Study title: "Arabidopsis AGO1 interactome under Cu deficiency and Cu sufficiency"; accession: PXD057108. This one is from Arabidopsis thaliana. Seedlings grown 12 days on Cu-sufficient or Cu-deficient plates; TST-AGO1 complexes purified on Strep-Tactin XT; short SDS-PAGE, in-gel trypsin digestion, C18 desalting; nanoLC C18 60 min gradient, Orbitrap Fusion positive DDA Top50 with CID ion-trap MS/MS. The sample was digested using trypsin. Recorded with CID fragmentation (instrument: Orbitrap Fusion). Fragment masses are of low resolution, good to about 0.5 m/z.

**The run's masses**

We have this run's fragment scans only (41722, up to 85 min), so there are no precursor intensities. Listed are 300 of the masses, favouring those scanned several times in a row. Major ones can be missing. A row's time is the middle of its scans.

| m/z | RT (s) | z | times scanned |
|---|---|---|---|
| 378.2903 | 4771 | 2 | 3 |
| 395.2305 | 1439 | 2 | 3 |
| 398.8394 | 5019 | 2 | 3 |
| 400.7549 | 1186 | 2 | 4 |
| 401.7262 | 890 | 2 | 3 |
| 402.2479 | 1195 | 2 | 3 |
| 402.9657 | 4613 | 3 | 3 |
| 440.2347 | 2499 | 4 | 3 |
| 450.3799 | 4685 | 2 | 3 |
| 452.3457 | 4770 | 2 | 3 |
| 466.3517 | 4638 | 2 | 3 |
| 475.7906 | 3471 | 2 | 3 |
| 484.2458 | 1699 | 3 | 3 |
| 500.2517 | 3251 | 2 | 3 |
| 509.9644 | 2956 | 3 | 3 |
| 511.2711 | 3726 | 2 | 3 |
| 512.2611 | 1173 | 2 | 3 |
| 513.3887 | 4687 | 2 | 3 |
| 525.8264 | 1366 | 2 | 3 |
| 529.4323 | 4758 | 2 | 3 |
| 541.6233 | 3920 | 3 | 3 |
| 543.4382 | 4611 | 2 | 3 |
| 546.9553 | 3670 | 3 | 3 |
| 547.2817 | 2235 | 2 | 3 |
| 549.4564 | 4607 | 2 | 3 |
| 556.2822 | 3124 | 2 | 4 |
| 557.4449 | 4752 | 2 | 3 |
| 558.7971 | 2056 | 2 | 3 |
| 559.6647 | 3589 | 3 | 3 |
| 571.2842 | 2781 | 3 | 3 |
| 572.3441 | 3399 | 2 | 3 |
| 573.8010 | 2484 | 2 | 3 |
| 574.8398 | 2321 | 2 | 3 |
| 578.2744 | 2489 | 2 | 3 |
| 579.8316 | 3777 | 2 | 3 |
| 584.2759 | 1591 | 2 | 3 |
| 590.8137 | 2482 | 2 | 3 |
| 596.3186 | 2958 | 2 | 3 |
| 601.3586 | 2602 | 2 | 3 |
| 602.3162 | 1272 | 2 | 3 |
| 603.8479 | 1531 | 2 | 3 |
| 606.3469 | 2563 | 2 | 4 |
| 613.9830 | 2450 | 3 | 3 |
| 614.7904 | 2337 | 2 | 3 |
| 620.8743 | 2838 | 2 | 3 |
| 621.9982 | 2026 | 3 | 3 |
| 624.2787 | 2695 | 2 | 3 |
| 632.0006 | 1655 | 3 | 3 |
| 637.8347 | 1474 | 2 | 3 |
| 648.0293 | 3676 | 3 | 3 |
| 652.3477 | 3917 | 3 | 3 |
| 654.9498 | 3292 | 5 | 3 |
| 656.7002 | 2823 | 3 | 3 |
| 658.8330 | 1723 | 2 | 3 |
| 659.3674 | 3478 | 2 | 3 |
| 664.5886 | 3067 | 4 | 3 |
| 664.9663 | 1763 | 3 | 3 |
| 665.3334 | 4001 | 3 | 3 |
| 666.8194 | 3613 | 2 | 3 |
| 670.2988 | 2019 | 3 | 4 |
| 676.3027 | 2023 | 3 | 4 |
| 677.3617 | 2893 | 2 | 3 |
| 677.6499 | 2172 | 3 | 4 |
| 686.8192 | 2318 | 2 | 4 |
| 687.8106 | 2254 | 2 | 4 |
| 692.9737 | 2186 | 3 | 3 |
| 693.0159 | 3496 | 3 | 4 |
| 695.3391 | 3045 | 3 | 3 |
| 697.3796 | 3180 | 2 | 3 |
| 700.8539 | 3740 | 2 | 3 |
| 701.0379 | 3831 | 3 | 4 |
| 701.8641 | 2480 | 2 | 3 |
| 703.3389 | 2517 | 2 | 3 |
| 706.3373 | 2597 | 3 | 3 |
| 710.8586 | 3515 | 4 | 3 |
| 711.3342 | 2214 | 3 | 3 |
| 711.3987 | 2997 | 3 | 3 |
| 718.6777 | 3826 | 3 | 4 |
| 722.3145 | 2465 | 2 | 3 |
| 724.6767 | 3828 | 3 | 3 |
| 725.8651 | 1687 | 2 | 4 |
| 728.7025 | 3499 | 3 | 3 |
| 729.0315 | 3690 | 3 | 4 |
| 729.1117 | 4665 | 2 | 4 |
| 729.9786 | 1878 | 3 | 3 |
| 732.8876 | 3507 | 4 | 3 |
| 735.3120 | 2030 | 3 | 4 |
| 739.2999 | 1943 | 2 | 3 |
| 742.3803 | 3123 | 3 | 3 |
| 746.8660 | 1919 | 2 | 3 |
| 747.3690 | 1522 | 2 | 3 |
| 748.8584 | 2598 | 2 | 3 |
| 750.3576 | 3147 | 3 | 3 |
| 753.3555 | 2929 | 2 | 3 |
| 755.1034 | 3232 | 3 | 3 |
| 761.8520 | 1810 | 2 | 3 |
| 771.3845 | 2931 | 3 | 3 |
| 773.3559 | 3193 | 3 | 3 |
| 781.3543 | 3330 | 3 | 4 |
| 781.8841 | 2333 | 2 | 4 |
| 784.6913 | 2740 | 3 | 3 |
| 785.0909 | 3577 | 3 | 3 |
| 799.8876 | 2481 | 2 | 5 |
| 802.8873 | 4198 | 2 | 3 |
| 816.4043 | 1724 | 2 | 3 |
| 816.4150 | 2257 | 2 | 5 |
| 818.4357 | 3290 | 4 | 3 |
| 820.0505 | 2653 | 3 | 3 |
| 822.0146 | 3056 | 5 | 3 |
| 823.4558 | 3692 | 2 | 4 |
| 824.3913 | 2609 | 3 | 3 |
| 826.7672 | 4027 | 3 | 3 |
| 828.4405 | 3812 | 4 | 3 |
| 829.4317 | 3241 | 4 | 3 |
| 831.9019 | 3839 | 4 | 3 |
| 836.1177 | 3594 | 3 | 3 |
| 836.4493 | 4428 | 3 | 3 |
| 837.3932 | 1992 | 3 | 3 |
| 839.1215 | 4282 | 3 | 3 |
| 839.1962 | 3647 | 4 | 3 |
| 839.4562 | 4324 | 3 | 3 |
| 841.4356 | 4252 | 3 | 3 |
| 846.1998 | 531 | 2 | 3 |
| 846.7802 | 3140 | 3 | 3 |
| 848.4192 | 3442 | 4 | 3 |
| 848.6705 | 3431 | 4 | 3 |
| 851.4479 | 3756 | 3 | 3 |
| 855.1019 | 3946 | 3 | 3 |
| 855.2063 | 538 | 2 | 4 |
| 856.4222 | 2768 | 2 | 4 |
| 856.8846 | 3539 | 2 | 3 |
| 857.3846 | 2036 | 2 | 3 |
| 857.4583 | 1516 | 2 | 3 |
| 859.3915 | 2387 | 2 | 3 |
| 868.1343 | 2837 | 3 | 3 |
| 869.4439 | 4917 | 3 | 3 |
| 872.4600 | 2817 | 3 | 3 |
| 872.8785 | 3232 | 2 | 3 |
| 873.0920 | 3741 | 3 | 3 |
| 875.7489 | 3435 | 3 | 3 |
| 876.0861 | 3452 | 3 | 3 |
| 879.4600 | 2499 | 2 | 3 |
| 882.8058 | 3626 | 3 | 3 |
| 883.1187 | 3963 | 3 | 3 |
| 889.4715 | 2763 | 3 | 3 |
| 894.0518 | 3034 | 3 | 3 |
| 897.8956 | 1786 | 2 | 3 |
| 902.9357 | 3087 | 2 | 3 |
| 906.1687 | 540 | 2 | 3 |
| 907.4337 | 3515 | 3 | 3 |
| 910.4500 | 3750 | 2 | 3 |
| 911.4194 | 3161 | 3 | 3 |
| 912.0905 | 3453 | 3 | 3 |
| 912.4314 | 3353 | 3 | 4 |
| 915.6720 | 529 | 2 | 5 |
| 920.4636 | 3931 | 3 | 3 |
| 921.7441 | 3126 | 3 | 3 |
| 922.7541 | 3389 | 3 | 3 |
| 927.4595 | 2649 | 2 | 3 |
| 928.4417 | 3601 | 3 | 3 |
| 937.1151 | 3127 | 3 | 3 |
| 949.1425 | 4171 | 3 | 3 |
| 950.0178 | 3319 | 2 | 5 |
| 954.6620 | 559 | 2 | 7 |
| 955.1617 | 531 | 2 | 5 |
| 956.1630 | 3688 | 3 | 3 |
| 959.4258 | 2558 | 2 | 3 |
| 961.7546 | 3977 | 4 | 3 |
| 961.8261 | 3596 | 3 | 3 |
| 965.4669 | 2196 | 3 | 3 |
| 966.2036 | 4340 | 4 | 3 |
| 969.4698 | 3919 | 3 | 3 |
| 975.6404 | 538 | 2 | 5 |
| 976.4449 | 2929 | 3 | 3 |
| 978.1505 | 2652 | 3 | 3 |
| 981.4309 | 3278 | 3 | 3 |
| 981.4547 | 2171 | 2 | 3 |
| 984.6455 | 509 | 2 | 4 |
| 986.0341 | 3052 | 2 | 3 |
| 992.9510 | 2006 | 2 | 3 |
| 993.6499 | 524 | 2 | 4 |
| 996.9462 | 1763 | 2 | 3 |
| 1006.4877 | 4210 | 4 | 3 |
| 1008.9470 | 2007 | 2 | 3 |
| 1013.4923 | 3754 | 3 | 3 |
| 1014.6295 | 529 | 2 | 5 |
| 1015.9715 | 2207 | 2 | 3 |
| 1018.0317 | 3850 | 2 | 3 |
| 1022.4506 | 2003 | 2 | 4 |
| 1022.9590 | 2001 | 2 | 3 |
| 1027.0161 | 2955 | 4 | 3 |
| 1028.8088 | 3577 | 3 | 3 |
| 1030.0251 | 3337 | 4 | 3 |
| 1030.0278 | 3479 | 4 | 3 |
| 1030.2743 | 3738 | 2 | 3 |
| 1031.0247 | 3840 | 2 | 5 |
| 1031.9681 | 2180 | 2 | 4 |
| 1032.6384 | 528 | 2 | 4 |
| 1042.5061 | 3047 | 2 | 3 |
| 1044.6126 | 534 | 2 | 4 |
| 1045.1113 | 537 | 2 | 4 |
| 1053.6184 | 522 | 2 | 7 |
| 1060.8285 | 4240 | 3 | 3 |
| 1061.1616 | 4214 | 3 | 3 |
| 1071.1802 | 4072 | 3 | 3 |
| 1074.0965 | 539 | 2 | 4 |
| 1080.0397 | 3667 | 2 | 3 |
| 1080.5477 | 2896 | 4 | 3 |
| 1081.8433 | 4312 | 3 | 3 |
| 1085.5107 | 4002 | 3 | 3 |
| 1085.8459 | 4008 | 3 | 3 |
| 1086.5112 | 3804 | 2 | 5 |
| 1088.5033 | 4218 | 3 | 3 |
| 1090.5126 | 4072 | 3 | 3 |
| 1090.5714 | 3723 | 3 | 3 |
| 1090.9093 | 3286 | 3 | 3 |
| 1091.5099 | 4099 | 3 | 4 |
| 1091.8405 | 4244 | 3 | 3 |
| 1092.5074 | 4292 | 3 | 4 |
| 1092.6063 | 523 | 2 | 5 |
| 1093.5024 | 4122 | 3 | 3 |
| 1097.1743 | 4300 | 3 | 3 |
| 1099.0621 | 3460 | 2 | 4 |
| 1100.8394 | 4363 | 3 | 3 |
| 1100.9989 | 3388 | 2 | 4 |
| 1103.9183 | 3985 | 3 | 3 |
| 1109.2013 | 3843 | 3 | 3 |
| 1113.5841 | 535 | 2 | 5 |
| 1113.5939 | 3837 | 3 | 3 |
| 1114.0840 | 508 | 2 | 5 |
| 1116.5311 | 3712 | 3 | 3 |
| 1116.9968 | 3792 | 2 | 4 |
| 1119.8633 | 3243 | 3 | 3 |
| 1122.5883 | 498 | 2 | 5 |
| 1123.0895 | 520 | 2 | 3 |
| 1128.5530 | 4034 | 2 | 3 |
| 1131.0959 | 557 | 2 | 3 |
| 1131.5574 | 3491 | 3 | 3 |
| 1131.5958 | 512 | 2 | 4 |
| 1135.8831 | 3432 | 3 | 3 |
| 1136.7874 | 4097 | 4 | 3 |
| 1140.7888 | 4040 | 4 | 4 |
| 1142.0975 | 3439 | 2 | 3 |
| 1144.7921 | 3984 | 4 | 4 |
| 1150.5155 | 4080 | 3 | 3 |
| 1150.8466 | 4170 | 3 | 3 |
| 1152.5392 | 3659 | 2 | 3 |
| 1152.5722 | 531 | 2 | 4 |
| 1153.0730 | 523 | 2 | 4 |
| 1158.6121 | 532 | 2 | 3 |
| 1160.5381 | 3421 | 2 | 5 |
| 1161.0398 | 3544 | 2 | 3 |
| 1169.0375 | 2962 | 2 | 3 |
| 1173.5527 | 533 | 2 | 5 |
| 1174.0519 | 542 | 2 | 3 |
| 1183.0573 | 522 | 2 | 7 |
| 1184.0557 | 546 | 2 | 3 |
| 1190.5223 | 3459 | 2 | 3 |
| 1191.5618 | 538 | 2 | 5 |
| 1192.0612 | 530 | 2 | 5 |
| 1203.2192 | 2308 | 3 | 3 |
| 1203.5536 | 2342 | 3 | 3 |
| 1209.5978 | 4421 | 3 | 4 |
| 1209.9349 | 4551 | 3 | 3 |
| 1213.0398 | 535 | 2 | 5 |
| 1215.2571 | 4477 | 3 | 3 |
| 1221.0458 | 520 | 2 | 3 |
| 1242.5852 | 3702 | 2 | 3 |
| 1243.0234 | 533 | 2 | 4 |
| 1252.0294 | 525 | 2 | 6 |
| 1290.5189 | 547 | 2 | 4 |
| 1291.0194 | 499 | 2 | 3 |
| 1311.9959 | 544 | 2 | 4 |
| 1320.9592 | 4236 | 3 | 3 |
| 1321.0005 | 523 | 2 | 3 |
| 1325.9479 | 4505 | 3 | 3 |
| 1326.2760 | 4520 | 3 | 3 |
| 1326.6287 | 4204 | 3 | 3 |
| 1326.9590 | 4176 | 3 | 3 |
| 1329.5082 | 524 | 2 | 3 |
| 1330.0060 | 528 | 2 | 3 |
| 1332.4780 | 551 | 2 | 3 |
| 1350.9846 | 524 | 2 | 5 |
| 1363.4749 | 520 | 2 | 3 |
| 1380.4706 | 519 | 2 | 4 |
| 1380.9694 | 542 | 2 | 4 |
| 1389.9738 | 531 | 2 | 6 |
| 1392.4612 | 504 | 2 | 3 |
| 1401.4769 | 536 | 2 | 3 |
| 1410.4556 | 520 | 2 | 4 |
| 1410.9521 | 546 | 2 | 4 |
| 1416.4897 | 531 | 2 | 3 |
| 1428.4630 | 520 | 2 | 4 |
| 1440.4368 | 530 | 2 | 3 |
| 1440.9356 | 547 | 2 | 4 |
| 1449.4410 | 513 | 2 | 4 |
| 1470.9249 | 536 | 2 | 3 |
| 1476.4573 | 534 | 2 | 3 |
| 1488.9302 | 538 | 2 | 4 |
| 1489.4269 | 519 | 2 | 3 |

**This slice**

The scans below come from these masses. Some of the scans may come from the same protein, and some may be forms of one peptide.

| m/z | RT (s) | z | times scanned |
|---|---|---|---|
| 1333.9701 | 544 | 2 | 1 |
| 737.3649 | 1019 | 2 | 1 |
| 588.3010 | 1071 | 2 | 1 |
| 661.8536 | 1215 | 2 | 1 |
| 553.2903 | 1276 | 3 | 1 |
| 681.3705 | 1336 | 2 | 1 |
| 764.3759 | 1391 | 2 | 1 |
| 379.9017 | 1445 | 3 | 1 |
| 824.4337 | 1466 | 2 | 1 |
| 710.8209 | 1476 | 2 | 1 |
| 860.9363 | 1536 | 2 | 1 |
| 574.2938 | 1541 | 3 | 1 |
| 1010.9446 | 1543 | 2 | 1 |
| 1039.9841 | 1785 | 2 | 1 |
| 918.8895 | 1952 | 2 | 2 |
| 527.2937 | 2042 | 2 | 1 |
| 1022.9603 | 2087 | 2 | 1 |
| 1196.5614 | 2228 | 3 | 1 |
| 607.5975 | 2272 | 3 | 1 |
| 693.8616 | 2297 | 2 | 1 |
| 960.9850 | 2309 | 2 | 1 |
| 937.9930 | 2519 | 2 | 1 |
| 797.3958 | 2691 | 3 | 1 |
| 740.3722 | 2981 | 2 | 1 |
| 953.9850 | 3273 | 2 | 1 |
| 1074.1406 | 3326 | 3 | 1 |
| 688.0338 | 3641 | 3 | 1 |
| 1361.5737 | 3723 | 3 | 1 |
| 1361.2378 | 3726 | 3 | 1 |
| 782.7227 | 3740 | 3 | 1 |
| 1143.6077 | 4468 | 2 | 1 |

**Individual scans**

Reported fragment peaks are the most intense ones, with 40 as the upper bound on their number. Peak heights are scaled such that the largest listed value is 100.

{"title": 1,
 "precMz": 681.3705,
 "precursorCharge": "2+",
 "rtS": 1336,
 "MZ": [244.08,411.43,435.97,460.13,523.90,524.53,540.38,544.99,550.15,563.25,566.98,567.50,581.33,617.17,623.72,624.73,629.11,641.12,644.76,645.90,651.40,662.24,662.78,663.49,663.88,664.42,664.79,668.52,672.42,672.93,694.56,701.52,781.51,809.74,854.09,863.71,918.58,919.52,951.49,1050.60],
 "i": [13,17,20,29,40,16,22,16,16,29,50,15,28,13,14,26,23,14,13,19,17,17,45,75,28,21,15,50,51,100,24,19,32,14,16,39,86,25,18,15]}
Identified fragments: y3 +VHR = 411.43; y4 +E = 540.38; y5 +Q = 668.52; y6 +L = 781.51; y7 +H = 918.58; y7^2 = 460.13; y8^2 +K = 523.90; b5 = 581.33; b6 +L = 694.56; b8 +QE = 951.49; b9 +V = 1050.60; y5-NH3 = 651.40; b5-H2O = 563.25; parent-H2O^2 = 672.42; y7 iso1 = 919.52
Match: SLDKHLQEVHR
Probability correct: 0.99
Could also be: nothing close

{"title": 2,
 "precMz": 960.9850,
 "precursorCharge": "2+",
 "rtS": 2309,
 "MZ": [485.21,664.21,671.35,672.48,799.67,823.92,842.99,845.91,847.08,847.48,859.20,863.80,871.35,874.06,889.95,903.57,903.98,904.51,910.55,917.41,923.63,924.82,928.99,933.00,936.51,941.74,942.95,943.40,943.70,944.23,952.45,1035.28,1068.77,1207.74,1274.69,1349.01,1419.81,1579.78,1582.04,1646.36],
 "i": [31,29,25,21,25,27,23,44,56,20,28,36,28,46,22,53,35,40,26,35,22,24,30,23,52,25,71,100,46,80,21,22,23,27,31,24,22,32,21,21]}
Identified fragments: y14 = 1579.78; y16^2 +KV = 903.98; b8 = 859.20; b11 +NSF = 1207.74; b15^2 = 823.92; b4-NH3 = 485.21; y13 or b13 = 1419.81
Match: NKVC[Carbamidomethyl]AGNDNSFVILNQK
Probability correct: 0.90
Could also be: nothing close

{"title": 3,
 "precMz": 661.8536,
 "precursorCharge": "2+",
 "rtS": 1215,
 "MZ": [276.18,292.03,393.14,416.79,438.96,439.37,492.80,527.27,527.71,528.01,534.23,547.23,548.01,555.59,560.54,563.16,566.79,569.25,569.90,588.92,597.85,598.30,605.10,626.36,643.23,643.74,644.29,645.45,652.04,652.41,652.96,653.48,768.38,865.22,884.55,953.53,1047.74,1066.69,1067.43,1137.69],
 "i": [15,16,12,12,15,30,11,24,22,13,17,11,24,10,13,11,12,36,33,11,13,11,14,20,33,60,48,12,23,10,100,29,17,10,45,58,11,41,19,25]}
Identified fragments: y2 +EK = 276.18; y3 +Y = 439.37; y6 +DVD = 768.38; y8 +GK = 953.53; y9 +I = 1066.69; y10 +A = 1137.69; y10^2 = 569.25; b6 = 555.59; b9 +DVD = 884.55; b10 +Y = 1047.74; b11^2 +E = 588.92; b7-H2O = 652.41; parent-H2O^2 = 652.96
Match: GKAIGKDVDYEK
Probability correct: 0.99
Could also be: nothing close

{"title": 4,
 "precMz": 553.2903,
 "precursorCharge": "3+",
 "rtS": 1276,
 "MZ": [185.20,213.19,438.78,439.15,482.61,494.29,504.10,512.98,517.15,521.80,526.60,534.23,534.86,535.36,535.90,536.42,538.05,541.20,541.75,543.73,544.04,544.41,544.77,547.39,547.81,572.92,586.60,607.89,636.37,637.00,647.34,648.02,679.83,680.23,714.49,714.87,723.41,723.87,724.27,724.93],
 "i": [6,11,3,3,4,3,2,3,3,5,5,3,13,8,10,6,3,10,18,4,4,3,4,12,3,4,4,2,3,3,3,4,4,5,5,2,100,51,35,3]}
Identified fragments: y12^2 = 607.89; y13^2 +G = 636.37; y14^2 +S = 679.83; y15^2 +S = 723.41; b2 +IV = 213.19; a2 = 185.20; parent-H2O^3 = 547.39
Match: IVSSGAPQTSKDGPTGR
Probability correct: 0.90
Could also be: nothing close

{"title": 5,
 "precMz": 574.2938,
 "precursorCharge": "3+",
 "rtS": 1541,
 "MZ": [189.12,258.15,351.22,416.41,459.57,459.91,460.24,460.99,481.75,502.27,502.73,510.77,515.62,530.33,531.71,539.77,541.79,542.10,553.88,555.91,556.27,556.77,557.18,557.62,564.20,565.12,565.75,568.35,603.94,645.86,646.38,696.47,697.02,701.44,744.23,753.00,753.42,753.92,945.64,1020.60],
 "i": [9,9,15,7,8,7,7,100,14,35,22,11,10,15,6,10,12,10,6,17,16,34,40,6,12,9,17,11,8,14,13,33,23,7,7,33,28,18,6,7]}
Identified fragments: y3 +KLR = 416.41; y4^2 +V = 258.15; y6 +AD = 701.44; y6^2 = 351.22; y8 +ED = 945.64; y9^2 +H = 541.79; y11^2 +HA = 645.86; y12^2 +T = 696.47; y13^2 +L = 753.00; b9 = 1020.60; b9^2 = 510.77; b11^2 +AD = 603.94; a2 = 189.12
Match: SELTHAHEDADVKLR
Probability correct: 0.99
Could also be: nothing close

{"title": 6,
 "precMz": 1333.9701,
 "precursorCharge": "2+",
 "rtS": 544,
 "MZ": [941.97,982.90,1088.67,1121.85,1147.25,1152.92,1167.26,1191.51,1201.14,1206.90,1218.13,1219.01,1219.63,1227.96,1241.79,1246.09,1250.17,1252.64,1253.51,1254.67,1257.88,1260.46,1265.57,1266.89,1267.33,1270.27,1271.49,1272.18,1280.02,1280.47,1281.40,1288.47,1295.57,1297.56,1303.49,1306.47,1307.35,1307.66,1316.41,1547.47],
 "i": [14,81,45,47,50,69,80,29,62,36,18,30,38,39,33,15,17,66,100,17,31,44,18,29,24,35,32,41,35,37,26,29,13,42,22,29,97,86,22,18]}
Identified fragments: none made
Match: no reliable match

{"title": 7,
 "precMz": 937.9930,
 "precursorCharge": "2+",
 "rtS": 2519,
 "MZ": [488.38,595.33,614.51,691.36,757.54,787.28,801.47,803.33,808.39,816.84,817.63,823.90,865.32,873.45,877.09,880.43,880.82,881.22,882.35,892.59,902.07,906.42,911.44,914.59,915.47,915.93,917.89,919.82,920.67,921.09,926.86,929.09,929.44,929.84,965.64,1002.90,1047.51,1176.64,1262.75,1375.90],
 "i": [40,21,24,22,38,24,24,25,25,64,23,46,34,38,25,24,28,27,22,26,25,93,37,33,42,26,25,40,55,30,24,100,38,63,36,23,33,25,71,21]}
Identified fragments: y4 = 488.38; y7 +ISD = 803.33; y9 +DE = 1047.51; y11 +SK = 1262.75; y12 +I = 1375.90; y14^2 +KE = 816.84; y15^2 +L = 873.45; b5-H2O = 595.33; parent-H2O^2 = 929.09
Match: ELKEISKDEISDALER
Probability correct: 0.90
Could also be: nothing close

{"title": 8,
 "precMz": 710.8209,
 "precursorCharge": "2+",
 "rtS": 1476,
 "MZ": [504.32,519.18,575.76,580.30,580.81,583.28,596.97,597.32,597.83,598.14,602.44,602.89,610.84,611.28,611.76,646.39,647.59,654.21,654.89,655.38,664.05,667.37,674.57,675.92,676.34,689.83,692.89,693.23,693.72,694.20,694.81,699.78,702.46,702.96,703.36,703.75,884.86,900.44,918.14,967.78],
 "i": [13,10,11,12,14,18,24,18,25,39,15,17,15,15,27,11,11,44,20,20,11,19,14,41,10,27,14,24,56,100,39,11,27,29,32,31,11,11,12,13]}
Identified fragments: y4 = 504.32; y11^2 = 610.84; y12^2 +L = 667.37; b9-NH3 = 900.44
Match: SLSDGEDNVNNTR
Probability correct: 0.90
Could also be: nothing close

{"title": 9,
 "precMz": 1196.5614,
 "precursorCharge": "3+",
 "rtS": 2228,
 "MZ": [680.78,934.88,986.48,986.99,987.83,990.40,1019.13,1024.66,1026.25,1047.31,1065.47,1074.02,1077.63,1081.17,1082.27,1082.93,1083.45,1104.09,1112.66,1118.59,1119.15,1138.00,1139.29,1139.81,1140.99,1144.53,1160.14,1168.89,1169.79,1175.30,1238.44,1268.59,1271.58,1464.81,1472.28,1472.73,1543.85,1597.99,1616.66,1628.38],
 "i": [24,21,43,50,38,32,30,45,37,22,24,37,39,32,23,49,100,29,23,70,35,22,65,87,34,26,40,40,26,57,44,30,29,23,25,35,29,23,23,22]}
Identified fragments: y11 = 1175.30; y13^2 +KG = 680.78; y20^2 = 986.48; y25^2 = 1268.59; y30^3 = 1019.13; y33^2 +GGS = 1628.38; y34^3 +P = 1118.59; b31^3 = 990.40; y16-NH3 = 1616.66
Match: M[Oxidation]SPGGSIFTSAPNQSHPPGSASDKGESGPGEPPHLR with an M+1 precursor
Probability correct: 0.25
Could also be: M[Oxidation]SPGGSIFTSAPNQ[Deamidated]SHPPGSASDKGESGPGEPPHLR, 0.10; M[Oxidation]SPGGSIFTSAPN[Deamidated]QSHPPGSASDKGESGPGEPPHLR, 0.05; anything else, 0.60

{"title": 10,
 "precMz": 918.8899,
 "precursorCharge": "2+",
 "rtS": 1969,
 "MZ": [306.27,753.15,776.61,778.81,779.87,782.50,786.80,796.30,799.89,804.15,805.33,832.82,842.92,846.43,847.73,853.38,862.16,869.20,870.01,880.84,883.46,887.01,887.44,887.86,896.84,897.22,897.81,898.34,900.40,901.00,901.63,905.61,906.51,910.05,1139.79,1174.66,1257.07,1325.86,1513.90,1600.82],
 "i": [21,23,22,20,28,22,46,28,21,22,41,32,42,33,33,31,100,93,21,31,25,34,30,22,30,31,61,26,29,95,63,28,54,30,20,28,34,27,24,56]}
Identified fragments: y6 = 776.61; y14 = 1600.82; y15^2 +H = 869.20; b11 = 1174.66; y2 or b3-H2O = 306.27; y13 or b14-H2O = 1513.90; parent-H2O^2 = 910.05
Match: VHSGMGETDM[Oxidation]LQNDMR
Probability correct: 0.98
Could also be: nothing close

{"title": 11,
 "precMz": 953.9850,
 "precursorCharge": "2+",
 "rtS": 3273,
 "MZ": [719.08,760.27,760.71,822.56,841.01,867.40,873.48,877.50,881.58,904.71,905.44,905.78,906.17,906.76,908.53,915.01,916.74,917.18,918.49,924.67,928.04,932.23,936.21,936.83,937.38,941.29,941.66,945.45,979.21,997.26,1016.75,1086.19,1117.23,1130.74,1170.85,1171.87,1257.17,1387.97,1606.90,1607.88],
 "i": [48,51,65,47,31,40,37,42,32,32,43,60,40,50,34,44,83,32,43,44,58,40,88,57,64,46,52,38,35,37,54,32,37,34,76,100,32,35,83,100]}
Identified fragments: y7 = 760.71; y8 +L = 873.48; y11 +PLS = 1170.85; b15 = 1606.90; parent-H2O^2 = 945.45; b15 iso1 = 1607.88
Match: ASNTFSEPLSLPQAYPGK
Probability correct: 0.90
Could also be: nothing close

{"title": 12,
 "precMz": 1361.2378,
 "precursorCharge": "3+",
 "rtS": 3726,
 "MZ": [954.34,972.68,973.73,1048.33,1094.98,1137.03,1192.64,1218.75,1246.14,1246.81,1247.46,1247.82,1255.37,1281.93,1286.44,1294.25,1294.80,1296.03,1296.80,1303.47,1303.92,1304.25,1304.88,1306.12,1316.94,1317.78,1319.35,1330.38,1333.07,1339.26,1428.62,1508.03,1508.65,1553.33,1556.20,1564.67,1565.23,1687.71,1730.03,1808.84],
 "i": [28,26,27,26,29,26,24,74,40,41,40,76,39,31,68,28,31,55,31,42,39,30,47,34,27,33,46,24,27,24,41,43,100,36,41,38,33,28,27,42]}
Identified fragments: y10 = 972.68; y25^2 = 1303.47; y28^2 +C[Carbamidomethyl]SY = 1508.03; y29^2 +L = 1564.67; b9 = 954.34; y25-H2O^2 = 1294.25
Match: GFDFGSDDILC[Carbamidomethyl]SYDDYTNQDSSNGPHSDPAIAASNSNK
Probability correct: 0.60
Could also be: anything else, 0.40

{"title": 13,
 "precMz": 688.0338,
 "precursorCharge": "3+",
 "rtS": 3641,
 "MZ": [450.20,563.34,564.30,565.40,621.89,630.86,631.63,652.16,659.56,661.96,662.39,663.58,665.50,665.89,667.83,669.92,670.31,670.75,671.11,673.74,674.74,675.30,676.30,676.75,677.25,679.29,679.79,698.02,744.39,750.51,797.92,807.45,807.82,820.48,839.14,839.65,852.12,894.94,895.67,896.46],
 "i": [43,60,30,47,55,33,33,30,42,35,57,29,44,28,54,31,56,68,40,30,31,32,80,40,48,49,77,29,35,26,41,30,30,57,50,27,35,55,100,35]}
Identified fragments: y4 = 450.20; y5 +I = 563.34; y6 +V = 662.39; y8 +SA = 820.48; y16^2 = 894.94; b9^2 = 565.40; b10^2 +L = 621.89; b11^2 +S = 665.50; b13^2 +AV = 750.51; y5 iso1 = 564.30; y6 iso1 = 663.58
Match: LC[Carbamidomethyl]LETERLNLSAVIMGSR
Probability correct: 0.90
Could also be: nothing close

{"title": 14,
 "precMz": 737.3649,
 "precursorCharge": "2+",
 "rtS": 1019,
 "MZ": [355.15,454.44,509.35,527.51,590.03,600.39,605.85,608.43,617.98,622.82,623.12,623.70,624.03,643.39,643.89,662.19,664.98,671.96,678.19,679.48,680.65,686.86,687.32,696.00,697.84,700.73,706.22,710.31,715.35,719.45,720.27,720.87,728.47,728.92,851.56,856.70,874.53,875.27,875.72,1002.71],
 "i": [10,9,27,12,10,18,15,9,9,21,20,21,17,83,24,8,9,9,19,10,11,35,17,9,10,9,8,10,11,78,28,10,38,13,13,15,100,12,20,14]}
Identified fragments: y9 = 874.53; y10 +K = 1002.71; y13^2 +GPE = 643.39; y14^2 +S = 686.86; b6 = 600.39; b7-H2O = 679.48; y7 or y14-H2O^2 = 678.19; parent-H2O^2 = 728.47
Match: TSGPEKPVNESGSGK
Probability correct: 0.90
Could also be: nothing close

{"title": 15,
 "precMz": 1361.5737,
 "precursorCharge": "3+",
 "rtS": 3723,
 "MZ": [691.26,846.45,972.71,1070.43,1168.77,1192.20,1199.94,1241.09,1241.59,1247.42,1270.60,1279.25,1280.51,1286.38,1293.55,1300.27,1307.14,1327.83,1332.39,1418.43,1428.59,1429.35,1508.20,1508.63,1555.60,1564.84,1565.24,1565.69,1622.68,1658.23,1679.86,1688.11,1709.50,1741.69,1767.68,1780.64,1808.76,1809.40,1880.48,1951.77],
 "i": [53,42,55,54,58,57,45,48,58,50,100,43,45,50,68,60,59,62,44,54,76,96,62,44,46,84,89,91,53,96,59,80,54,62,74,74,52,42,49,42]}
Identified fragments: y7 = 691.26; y10 +PAI = 972.71; y27^2 = 1428.59; y28^2 +C[Carbamidomethyl] = 1508.63; y29^2 +L = 1565.24; y33^2 = 1780.64; y34^2 +G = 1808.76; b33^2 = 1767.68
Match: GFDFGSDDILC[Carbamidomethyl]SYDDYTNQDSSN[Deamidated]GPHSDPAIAASNSNK
Probability correct: 0.25
Could also be: GFDFGSDDILC[Carbamidomethyl]SYDDYTNQDSSNGPHSDPAIAASNSNK with an M+1 precursor, 0.25; GFDFGSDDILC[Carbamidomethyl]SYDDYTN[Deamidated]QDSSNGPHSDPAIAASNSNK, 0.05; anything else, 0.45
Deamidation and a 13C precursor both add about 1 Da.

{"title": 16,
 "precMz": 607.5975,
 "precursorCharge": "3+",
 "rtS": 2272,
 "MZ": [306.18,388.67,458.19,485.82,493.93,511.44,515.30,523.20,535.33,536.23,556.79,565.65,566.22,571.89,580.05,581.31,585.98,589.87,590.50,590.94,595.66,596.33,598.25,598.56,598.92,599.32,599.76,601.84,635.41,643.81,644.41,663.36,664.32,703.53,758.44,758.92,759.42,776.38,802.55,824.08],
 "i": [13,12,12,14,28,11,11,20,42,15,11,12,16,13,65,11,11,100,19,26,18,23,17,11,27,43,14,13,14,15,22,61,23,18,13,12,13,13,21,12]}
Identified fragments: y2 +MR = 306.18; y4 +ND = 535.33; y5 +Q = 663.36; y6 +L = 776.38; b10^2 = 523.20; b11^2 +L = 580.05; b12^2 +Q = 643.81; b15^2 +NDM = 824.08; b14^2 or y6-H2O = 758.44; parent-H2O^3 = 601.84; y4 iso1 = 536.23; y5 iso1 = 664.32
Match: VHSGMGETDMLQNDMR
Probability correct: 0.90
Could also be: nothing close

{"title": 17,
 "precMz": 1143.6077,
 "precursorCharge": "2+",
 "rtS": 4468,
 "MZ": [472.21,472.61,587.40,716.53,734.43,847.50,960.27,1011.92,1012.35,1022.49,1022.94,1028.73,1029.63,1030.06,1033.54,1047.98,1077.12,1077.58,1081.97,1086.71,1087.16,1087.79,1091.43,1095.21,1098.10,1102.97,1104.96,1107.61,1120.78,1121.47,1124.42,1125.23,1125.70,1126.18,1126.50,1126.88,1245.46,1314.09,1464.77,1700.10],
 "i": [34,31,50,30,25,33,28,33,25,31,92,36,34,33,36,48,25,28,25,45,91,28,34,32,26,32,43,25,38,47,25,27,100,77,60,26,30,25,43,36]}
Identified fragments: y4 = 472.21; y5 +D = 587.40; y7 +LF = 847.50; y8 +L = 960.27; y12 = 1464.77; y18^2 = 1022.94; b15 = 1700.10; y6-H2O = 716.53; y6 or b7-NH3 = 734.43
Match: ELPLALNAFEEVLLFDPNNK
Probability correct: 0.90
Could also be: nothing close

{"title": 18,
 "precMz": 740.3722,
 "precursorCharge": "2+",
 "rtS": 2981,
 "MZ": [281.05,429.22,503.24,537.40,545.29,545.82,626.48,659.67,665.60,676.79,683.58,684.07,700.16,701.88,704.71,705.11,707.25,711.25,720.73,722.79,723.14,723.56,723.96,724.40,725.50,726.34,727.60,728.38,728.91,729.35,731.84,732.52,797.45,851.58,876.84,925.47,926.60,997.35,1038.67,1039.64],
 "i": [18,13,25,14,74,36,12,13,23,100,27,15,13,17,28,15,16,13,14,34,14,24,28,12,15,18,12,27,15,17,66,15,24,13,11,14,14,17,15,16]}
Identified fragments: y7 = 797.45; y8 +Q = 925.47; y9 +L = 1038.67; y12^2 +PSE = 676.79; y13^2 +G = 705.11; b7 = 683.58; b6-H2O = 537.40; parent-H2O^2 = 731.84
Match: AGPSELQSFSESLK
Probability correct: 0.90
Could also be: nothing close

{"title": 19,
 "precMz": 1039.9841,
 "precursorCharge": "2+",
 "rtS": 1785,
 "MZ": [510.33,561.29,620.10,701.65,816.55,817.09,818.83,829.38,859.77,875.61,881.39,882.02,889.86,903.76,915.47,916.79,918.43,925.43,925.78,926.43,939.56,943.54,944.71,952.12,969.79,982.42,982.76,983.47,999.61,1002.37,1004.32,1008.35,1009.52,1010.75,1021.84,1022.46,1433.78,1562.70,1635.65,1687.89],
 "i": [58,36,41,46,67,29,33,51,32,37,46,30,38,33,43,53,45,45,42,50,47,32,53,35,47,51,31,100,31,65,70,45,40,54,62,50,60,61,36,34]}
Identified fragments: y7 = 701.65; y8 +D = 816.55; y9 +V = 915.47; y14 = 1433.78; b16^2 = 817.09; y15 or b15 = 1562.70
Match: ASTEKEGDSMQVDSPAAVEK
Probability correct: 0.90
Could also be: nothing close

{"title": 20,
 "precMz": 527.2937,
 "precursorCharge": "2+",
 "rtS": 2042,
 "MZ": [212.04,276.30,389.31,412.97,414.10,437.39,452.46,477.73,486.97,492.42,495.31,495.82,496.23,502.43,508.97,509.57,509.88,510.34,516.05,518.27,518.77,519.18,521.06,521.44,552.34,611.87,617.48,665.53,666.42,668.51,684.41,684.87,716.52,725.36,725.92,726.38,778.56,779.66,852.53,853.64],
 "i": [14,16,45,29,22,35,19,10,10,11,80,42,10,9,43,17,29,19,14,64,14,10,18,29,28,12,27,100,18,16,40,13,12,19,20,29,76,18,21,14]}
Identified fragments: y3 +VYR = 437.39; y4 +D = 552.34; y5 +L = 665.53; y6 +L = 778.56; b2 +M[Oxidation]K = 276.30; b3 +L = 389.31; b4 +L = 502.43; b5 +D = 617.48; b6 +V = 716.52; parent-H2O^2 = 518.27; y5 iso1 = 666.42; y6 iso1 = 779.66
Match: M[Oxidation]KLLDVYR
Probability correct: 0.99
Could also be: nothing close

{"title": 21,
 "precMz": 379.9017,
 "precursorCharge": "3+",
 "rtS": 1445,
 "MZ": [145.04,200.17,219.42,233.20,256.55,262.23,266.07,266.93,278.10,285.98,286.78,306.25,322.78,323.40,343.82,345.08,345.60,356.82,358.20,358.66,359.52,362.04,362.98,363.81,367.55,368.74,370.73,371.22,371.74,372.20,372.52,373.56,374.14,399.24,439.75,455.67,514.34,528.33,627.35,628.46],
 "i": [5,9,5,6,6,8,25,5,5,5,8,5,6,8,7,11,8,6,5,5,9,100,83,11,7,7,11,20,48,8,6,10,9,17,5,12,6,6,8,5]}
Identified fragments: y5^2 = 306.25; a3 = 371.22; b3^2 or y3^2 = 200.17; y6^2 or b6^2 = 370.73; y3 or b3 = 399.24; parent-H2O^3 = 374.14
Match: RELKIVSHR
Probability correct: 0.80
Could also be: anything else, 0.20

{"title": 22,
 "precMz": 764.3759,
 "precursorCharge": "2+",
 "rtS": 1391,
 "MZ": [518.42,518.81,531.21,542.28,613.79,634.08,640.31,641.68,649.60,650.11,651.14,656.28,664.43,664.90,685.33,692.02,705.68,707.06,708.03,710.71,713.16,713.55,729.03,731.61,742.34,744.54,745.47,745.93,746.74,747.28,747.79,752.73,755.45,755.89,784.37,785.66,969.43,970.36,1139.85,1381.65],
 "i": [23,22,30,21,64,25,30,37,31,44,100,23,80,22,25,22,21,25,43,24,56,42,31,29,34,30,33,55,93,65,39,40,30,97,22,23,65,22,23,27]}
Identified fragments: y6 = 656.28; y7 +Q = 784.37; y9 +GQ = 969.43; y12^2 +SGL = 613.79; y13^2 +T = 664.43; y14^2 +S = 708.03; b8 = 744.54; b14 = 1381.65; a6 = 531.21; parent-H2O^2 = 755.45; y9 iso1 = 970.36
Match: LSTSGLGQQGHEGEK
Probability correct: 0.99
Could also be: nothing close

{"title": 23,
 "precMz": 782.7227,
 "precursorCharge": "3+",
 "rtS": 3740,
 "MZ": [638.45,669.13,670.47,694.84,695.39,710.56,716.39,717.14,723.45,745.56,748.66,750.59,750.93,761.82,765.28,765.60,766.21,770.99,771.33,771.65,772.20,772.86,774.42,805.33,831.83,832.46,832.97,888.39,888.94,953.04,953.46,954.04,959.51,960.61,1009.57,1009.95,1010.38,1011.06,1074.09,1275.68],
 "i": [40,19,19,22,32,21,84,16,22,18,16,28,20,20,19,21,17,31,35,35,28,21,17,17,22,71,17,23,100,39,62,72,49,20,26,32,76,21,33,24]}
Identified fragments: y11^2 = 670.47; y12^2 +C[Carbamidomethyl] = 750.59; y13^2 +Y = 831.83; y14^2 +L = 888.39; y15^2 +E = 953.04; y16^2 +L = 1009.95; y17^3 +Q = 716.39
Match: LSQLELYC[Carbamidomethyl]YNLDKTIGEMR
Probability correct: 0.90
Could also be: nothing close

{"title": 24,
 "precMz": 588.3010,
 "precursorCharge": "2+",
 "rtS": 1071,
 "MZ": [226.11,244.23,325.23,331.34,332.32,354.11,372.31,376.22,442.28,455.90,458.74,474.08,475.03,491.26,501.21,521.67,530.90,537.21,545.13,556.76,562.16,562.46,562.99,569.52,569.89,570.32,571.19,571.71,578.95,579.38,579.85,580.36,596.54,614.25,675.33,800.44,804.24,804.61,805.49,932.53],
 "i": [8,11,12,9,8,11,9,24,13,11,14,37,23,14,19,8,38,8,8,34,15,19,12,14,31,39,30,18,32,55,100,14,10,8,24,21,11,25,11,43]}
Identified fragments: y3 +TQK = 376.22; y4 +D = 491.26; y5 +A = 562.46; y6 +L = 675.33; y7 +E = 804.61; y8 +Q = 932.53; y9^2 +K = 530.90; b2 +DK = 244.23; b3 +Q = 372.31; b4 +E = 501.21; b5 +L = 614.25; b7 +AD = 800.44; y9-H2O^2 = 521.67; b2-H2O = 226.11; b3-H2O = 354.11; parent-H2O^2 = 579.38; y7 iso1 = 805.49
Match: DKQELADTQK
Probability correct: 0.99
Could also be: nothing close

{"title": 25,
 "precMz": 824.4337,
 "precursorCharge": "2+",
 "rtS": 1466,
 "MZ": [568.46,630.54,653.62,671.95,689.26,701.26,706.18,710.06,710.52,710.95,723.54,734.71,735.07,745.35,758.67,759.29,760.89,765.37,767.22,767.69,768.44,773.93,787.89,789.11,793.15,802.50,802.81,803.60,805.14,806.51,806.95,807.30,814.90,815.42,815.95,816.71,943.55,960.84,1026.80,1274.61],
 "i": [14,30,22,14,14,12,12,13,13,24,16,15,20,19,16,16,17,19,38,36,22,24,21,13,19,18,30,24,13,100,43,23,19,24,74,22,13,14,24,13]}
Identified fragments: y5 = 630.54; y6 +D = 745.35; y11 = 1274.61; y13^2 +GN = 723.54; y14^2 +T = 773.93; b7 = 689.26; parent-H2O^2 = 815.42
Match: TTGNGEETLDNLKKK
Probability correct: 0.90
Could also be: nothing close

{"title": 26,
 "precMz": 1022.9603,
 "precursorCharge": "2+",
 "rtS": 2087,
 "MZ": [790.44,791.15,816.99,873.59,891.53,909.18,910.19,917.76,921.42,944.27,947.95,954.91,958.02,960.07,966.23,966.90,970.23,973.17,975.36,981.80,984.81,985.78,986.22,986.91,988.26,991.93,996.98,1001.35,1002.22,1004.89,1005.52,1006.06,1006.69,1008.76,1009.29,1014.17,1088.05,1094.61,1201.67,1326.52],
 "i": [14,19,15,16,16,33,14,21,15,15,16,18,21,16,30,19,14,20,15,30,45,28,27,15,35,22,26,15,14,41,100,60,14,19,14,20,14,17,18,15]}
Identified fragments: y9 = 1009.29; parent-H2O^2 = 1014.17
Match: SSTATASNTSQMSSEVDSVR
Probability correct: 0.60
Could also be: anything else, 0.40

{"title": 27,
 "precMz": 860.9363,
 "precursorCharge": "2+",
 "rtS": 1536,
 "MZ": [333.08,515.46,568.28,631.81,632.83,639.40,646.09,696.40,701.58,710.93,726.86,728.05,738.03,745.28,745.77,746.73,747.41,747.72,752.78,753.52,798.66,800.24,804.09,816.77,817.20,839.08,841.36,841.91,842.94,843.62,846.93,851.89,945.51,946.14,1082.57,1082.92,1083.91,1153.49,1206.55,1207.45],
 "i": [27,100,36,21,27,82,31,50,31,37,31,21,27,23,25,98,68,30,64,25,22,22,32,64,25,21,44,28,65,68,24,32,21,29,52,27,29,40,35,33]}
Same neutral mass as scan 5, at another charge and at about the same time. Shared peaks include scan 5's y6, y8, y11^2 and y12^2.
Identified fragments: y4 = 515.46; y6 +AD = 701.58; y7 +D = 816.77; y8 +E = 945.51; y9 +H = 1082.57; y10 +A = 1153.49; y11^2 +H = 646.09; y12^2 +T = 696.40; b5 = 568.28; b6 +A = 639.40; b11 = 1206.55; y7-H2O = 798.66; parent-H2O^2 = 851.89; b11 iso1 = 1207.45
Match: SELTHAHEDADVKLR
Probability correct: 0.99
Could also be: nothing close

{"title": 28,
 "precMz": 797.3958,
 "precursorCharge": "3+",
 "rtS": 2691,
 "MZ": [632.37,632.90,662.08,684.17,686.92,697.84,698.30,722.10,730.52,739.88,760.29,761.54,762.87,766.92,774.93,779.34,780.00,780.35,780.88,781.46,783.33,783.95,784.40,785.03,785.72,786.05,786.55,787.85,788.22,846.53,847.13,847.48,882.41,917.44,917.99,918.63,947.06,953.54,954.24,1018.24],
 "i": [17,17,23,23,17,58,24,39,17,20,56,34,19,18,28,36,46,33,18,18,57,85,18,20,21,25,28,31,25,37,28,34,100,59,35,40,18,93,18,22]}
Identified fragments: y12^2 = 686.92; y6-H2O = 698.30
Match: KLQIYDSVASQLPC[Carbamidomethyl]ASHEESK
Probability correct: 0.90
Could also be: nothing close

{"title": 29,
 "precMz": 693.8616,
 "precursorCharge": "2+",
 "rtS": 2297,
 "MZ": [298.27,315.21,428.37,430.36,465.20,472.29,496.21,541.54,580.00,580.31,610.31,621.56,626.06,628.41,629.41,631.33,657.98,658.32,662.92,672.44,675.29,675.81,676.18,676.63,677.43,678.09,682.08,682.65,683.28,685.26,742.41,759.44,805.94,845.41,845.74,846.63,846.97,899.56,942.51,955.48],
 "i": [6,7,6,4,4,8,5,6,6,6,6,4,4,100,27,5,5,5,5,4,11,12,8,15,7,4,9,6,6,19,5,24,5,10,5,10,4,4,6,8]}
Identified fragments: y5 = 628.41; b2 +WQ = 315.21; b3 +I = 428.37; b6 +SED = 759.44; y8-NH3 = 942.51; b2-NH3 = 298.27; b6-NH3 = 742.41; parent-H2O^2 = 685.26; y5 iso1 = 629.41
Match: WQISEDPSLRR
Probability correct: 0.90
Could also be: nothing close

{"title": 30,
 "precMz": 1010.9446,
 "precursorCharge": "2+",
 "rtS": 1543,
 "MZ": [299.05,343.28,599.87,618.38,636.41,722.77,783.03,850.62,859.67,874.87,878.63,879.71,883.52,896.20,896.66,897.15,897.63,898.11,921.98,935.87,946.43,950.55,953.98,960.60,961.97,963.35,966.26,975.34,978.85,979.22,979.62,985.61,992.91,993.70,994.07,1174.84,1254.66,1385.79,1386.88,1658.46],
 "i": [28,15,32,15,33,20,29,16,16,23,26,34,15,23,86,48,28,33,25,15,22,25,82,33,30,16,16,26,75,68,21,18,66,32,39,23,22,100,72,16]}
Identified fragments: y8 = 883.52; y10 +QY = 1174.84; y12 +PN = 1385.79; y18^2 = 960.60; b7 = 636.41; b10 +PNQ = 975.34; b7-H2O = 618.38; y12 iso1 = 1386.88
Match: TGM[Oxidation]GTGDPNQYGNHSDVVR
Probability correct: 0.90
Could also be: nothing close

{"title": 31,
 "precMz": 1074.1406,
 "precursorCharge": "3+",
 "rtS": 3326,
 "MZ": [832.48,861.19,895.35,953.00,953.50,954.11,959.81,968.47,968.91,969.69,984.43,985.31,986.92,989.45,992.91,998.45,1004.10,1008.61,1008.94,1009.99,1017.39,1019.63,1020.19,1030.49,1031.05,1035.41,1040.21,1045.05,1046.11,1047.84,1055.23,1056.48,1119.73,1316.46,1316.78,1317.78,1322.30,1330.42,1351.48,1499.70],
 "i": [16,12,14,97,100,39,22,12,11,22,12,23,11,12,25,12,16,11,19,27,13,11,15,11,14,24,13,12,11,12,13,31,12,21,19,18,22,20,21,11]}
Identified fragments: y9 = 968.47; y16^2 = 832.48; y17^2 +G = 861.19; y19^2 +PS = 953.00; y22^2 +GYL = 1119.73; b10 = 1040.21; b12 +YL = 1316.46
Match: M[Oxidation]SYSPQTGDGYLPSGPPPPSGYANAMYEGGR
Probability correct: 0.60
Could also be: anything else, 0.40

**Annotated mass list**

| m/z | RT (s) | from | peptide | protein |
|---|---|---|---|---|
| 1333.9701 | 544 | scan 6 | unlabelled | - |
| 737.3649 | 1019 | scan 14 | TSGPEKPVNESGSGK | RPN2A |
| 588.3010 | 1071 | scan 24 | DKQELADTQK | DUF1421 domain-containing protein (A0A654FTJ8) |
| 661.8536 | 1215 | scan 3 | GKAIGKDVDYEK | FTSH5 |
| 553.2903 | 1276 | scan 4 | IVSSGAPQTSKDGPTGR | EXA1 |
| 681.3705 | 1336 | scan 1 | SLDKHLQEVHR | DUF1421 domain-containing protein (A0A654FTJ8) |
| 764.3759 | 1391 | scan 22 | LSTSGLGQQGHEGEK | ARF8 |
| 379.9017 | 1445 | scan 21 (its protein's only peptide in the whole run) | RELKIVSHR (uncertain) | Uncharacterized protein AT4g03820 (Q9M108), if the peptide is right (rests on one peptide) |
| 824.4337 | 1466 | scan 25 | TTGNGEETLDNLKKK | EXA1 |
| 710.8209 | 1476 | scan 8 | SLSDGEDNVNNTR | CBC1 |
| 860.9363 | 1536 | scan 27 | SELTHAHEDADVKLR | DUF1421 domain-containing protein (A0A654FTJ8) |
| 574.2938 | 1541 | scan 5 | SELTHAHEDADVKLR | DUF1421 domain-containing protein (A0A654FTJ8) |
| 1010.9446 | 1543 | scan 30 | TGM[Oxidation]GTGDPNQYGNHSDVVR | EXA1 |
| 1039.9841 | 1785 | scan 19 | ASTEKEGDSMQVDSPAAVEK | RPN2A |
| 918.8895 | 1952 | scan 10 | VHSGMGETDM[Oxidation]LQNDMR | EXA1 |
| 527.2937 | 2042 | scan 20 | M[Oxidation]KLLDVYR | EXA1 |
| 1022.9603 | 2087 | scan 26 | SSTATASNTSQMSSEVDSVR (uncertain) | EXA1, if the peptide is right |
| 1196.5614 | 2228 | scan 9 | M[Oxidation]SPGGSIFTSAPNQSHPPGSASDKGESGPGEPPHLR with an M+1 precursor (only a guess) | EXA1, if the peptide is right |
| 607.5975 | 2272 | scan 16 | VHSGMGETDMLQNDMR | EXA1 |
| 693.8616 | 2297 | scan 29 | WQISEDPSLRR | EXA1 |
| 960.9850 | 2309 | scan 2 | NKVC[Carbamidomethyl]AGNDNSFVILNQK | CCT6A |
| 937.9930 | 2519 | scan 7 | ELKEISKDEISDALER | FTSH5 (or a close relative) |
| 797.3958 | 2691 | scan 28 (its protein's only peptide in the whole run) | KLQIYDSVASQLPC[Carbamidomethyl]ASHEESK | SYP132 (rests on one peptide) |
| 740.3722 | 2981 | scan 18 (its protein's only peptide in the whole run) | AGPSELQSFSESLK | RHF2A (rests on one peptide) |
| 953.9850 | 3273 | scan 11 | ASNTFSEPLSLPQAYPGK | ARF8 |
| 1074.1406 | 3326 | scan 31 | M[Oxidation]SYSPQTGDGYLPSGPPPPSGYANAMYEGGR (uncertain) | DUF1421 domain-containing protein (A0A654FTJ8), if the peptide is right |
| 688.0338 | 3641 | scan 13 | LC[Carbamidomethyl]LETERLNLSAVIMGSR | PHOS34 |
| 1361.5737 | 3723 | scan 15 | GFDFGSDDILC[Carbamidomethyl]SYDDYTNQDSSN[Deamidated]GPHSDPAIAASNSNK (only a guess) | DUF1421 domain-containing protein (A0A654FTJ8), if the peptide is right |
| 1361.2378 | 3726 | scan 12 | GFDFGSDDILC[Carbamidomethyl]SYDDYTNQDSSNGPHSDPAIAASNSNK (uncertain) | DUF1421 domain-containing protein (A0A654FTJ8), if the peptide is right |
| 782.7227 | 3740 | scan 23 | LSQLELYC[Carbamidomethyl]YNLDKTIGEMR | DUF1421 domain-containing protein (A0A654FTJ8) |
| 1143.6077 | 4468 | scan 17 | ELPLALNAFEEVLLFDPNNK | PYG7 |

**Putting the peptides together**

- Scans 1, 5, 23, 24 and 27: 4 peptides of DUF1421 domain-containing protein (AN1_LOCUS19610, A0A654FTJ8). These scans cover residues 107-151 and 158-167 of its 495 residues. Scans 12, 15 and 31 may belong here too.
- Scans 3 and 7: 2 peptides of ATP-dependent zinc metalloprotease FTSH 5, chloroplastic (FTSH5, Q9FH02). These scans cover residues 435-446 and 474-489 of its 704 residues. 1 of the peptides could also come from a close relative.
- Scans 4, 10, 16, 20, 25, 29 and 30: 6 peptides of Protein ESSENTIAL FOR POTEXVIRUS ACCUMULATION 1 (EXA1, Q9FMM3). These scans cover residues 52-85, 301-308, 358-374, 514-524 and 636-651 of its 1714 residues. Scans 9 and 26 may belong here too.
- Scans 11 and 22: 2 peptides of Auxin response factor 8 (ARF8, Q9FGV1). These scans cover residues 3-17 and 608-625 of its 811 residues.
- Scans 14 and 19: 2 peptides of 26S proteasome non-ATPase regulatory subunit 1 homolog A (RPN2A, O48844). These scans cover residues 866-880 and 883-902 of its 1004 residues.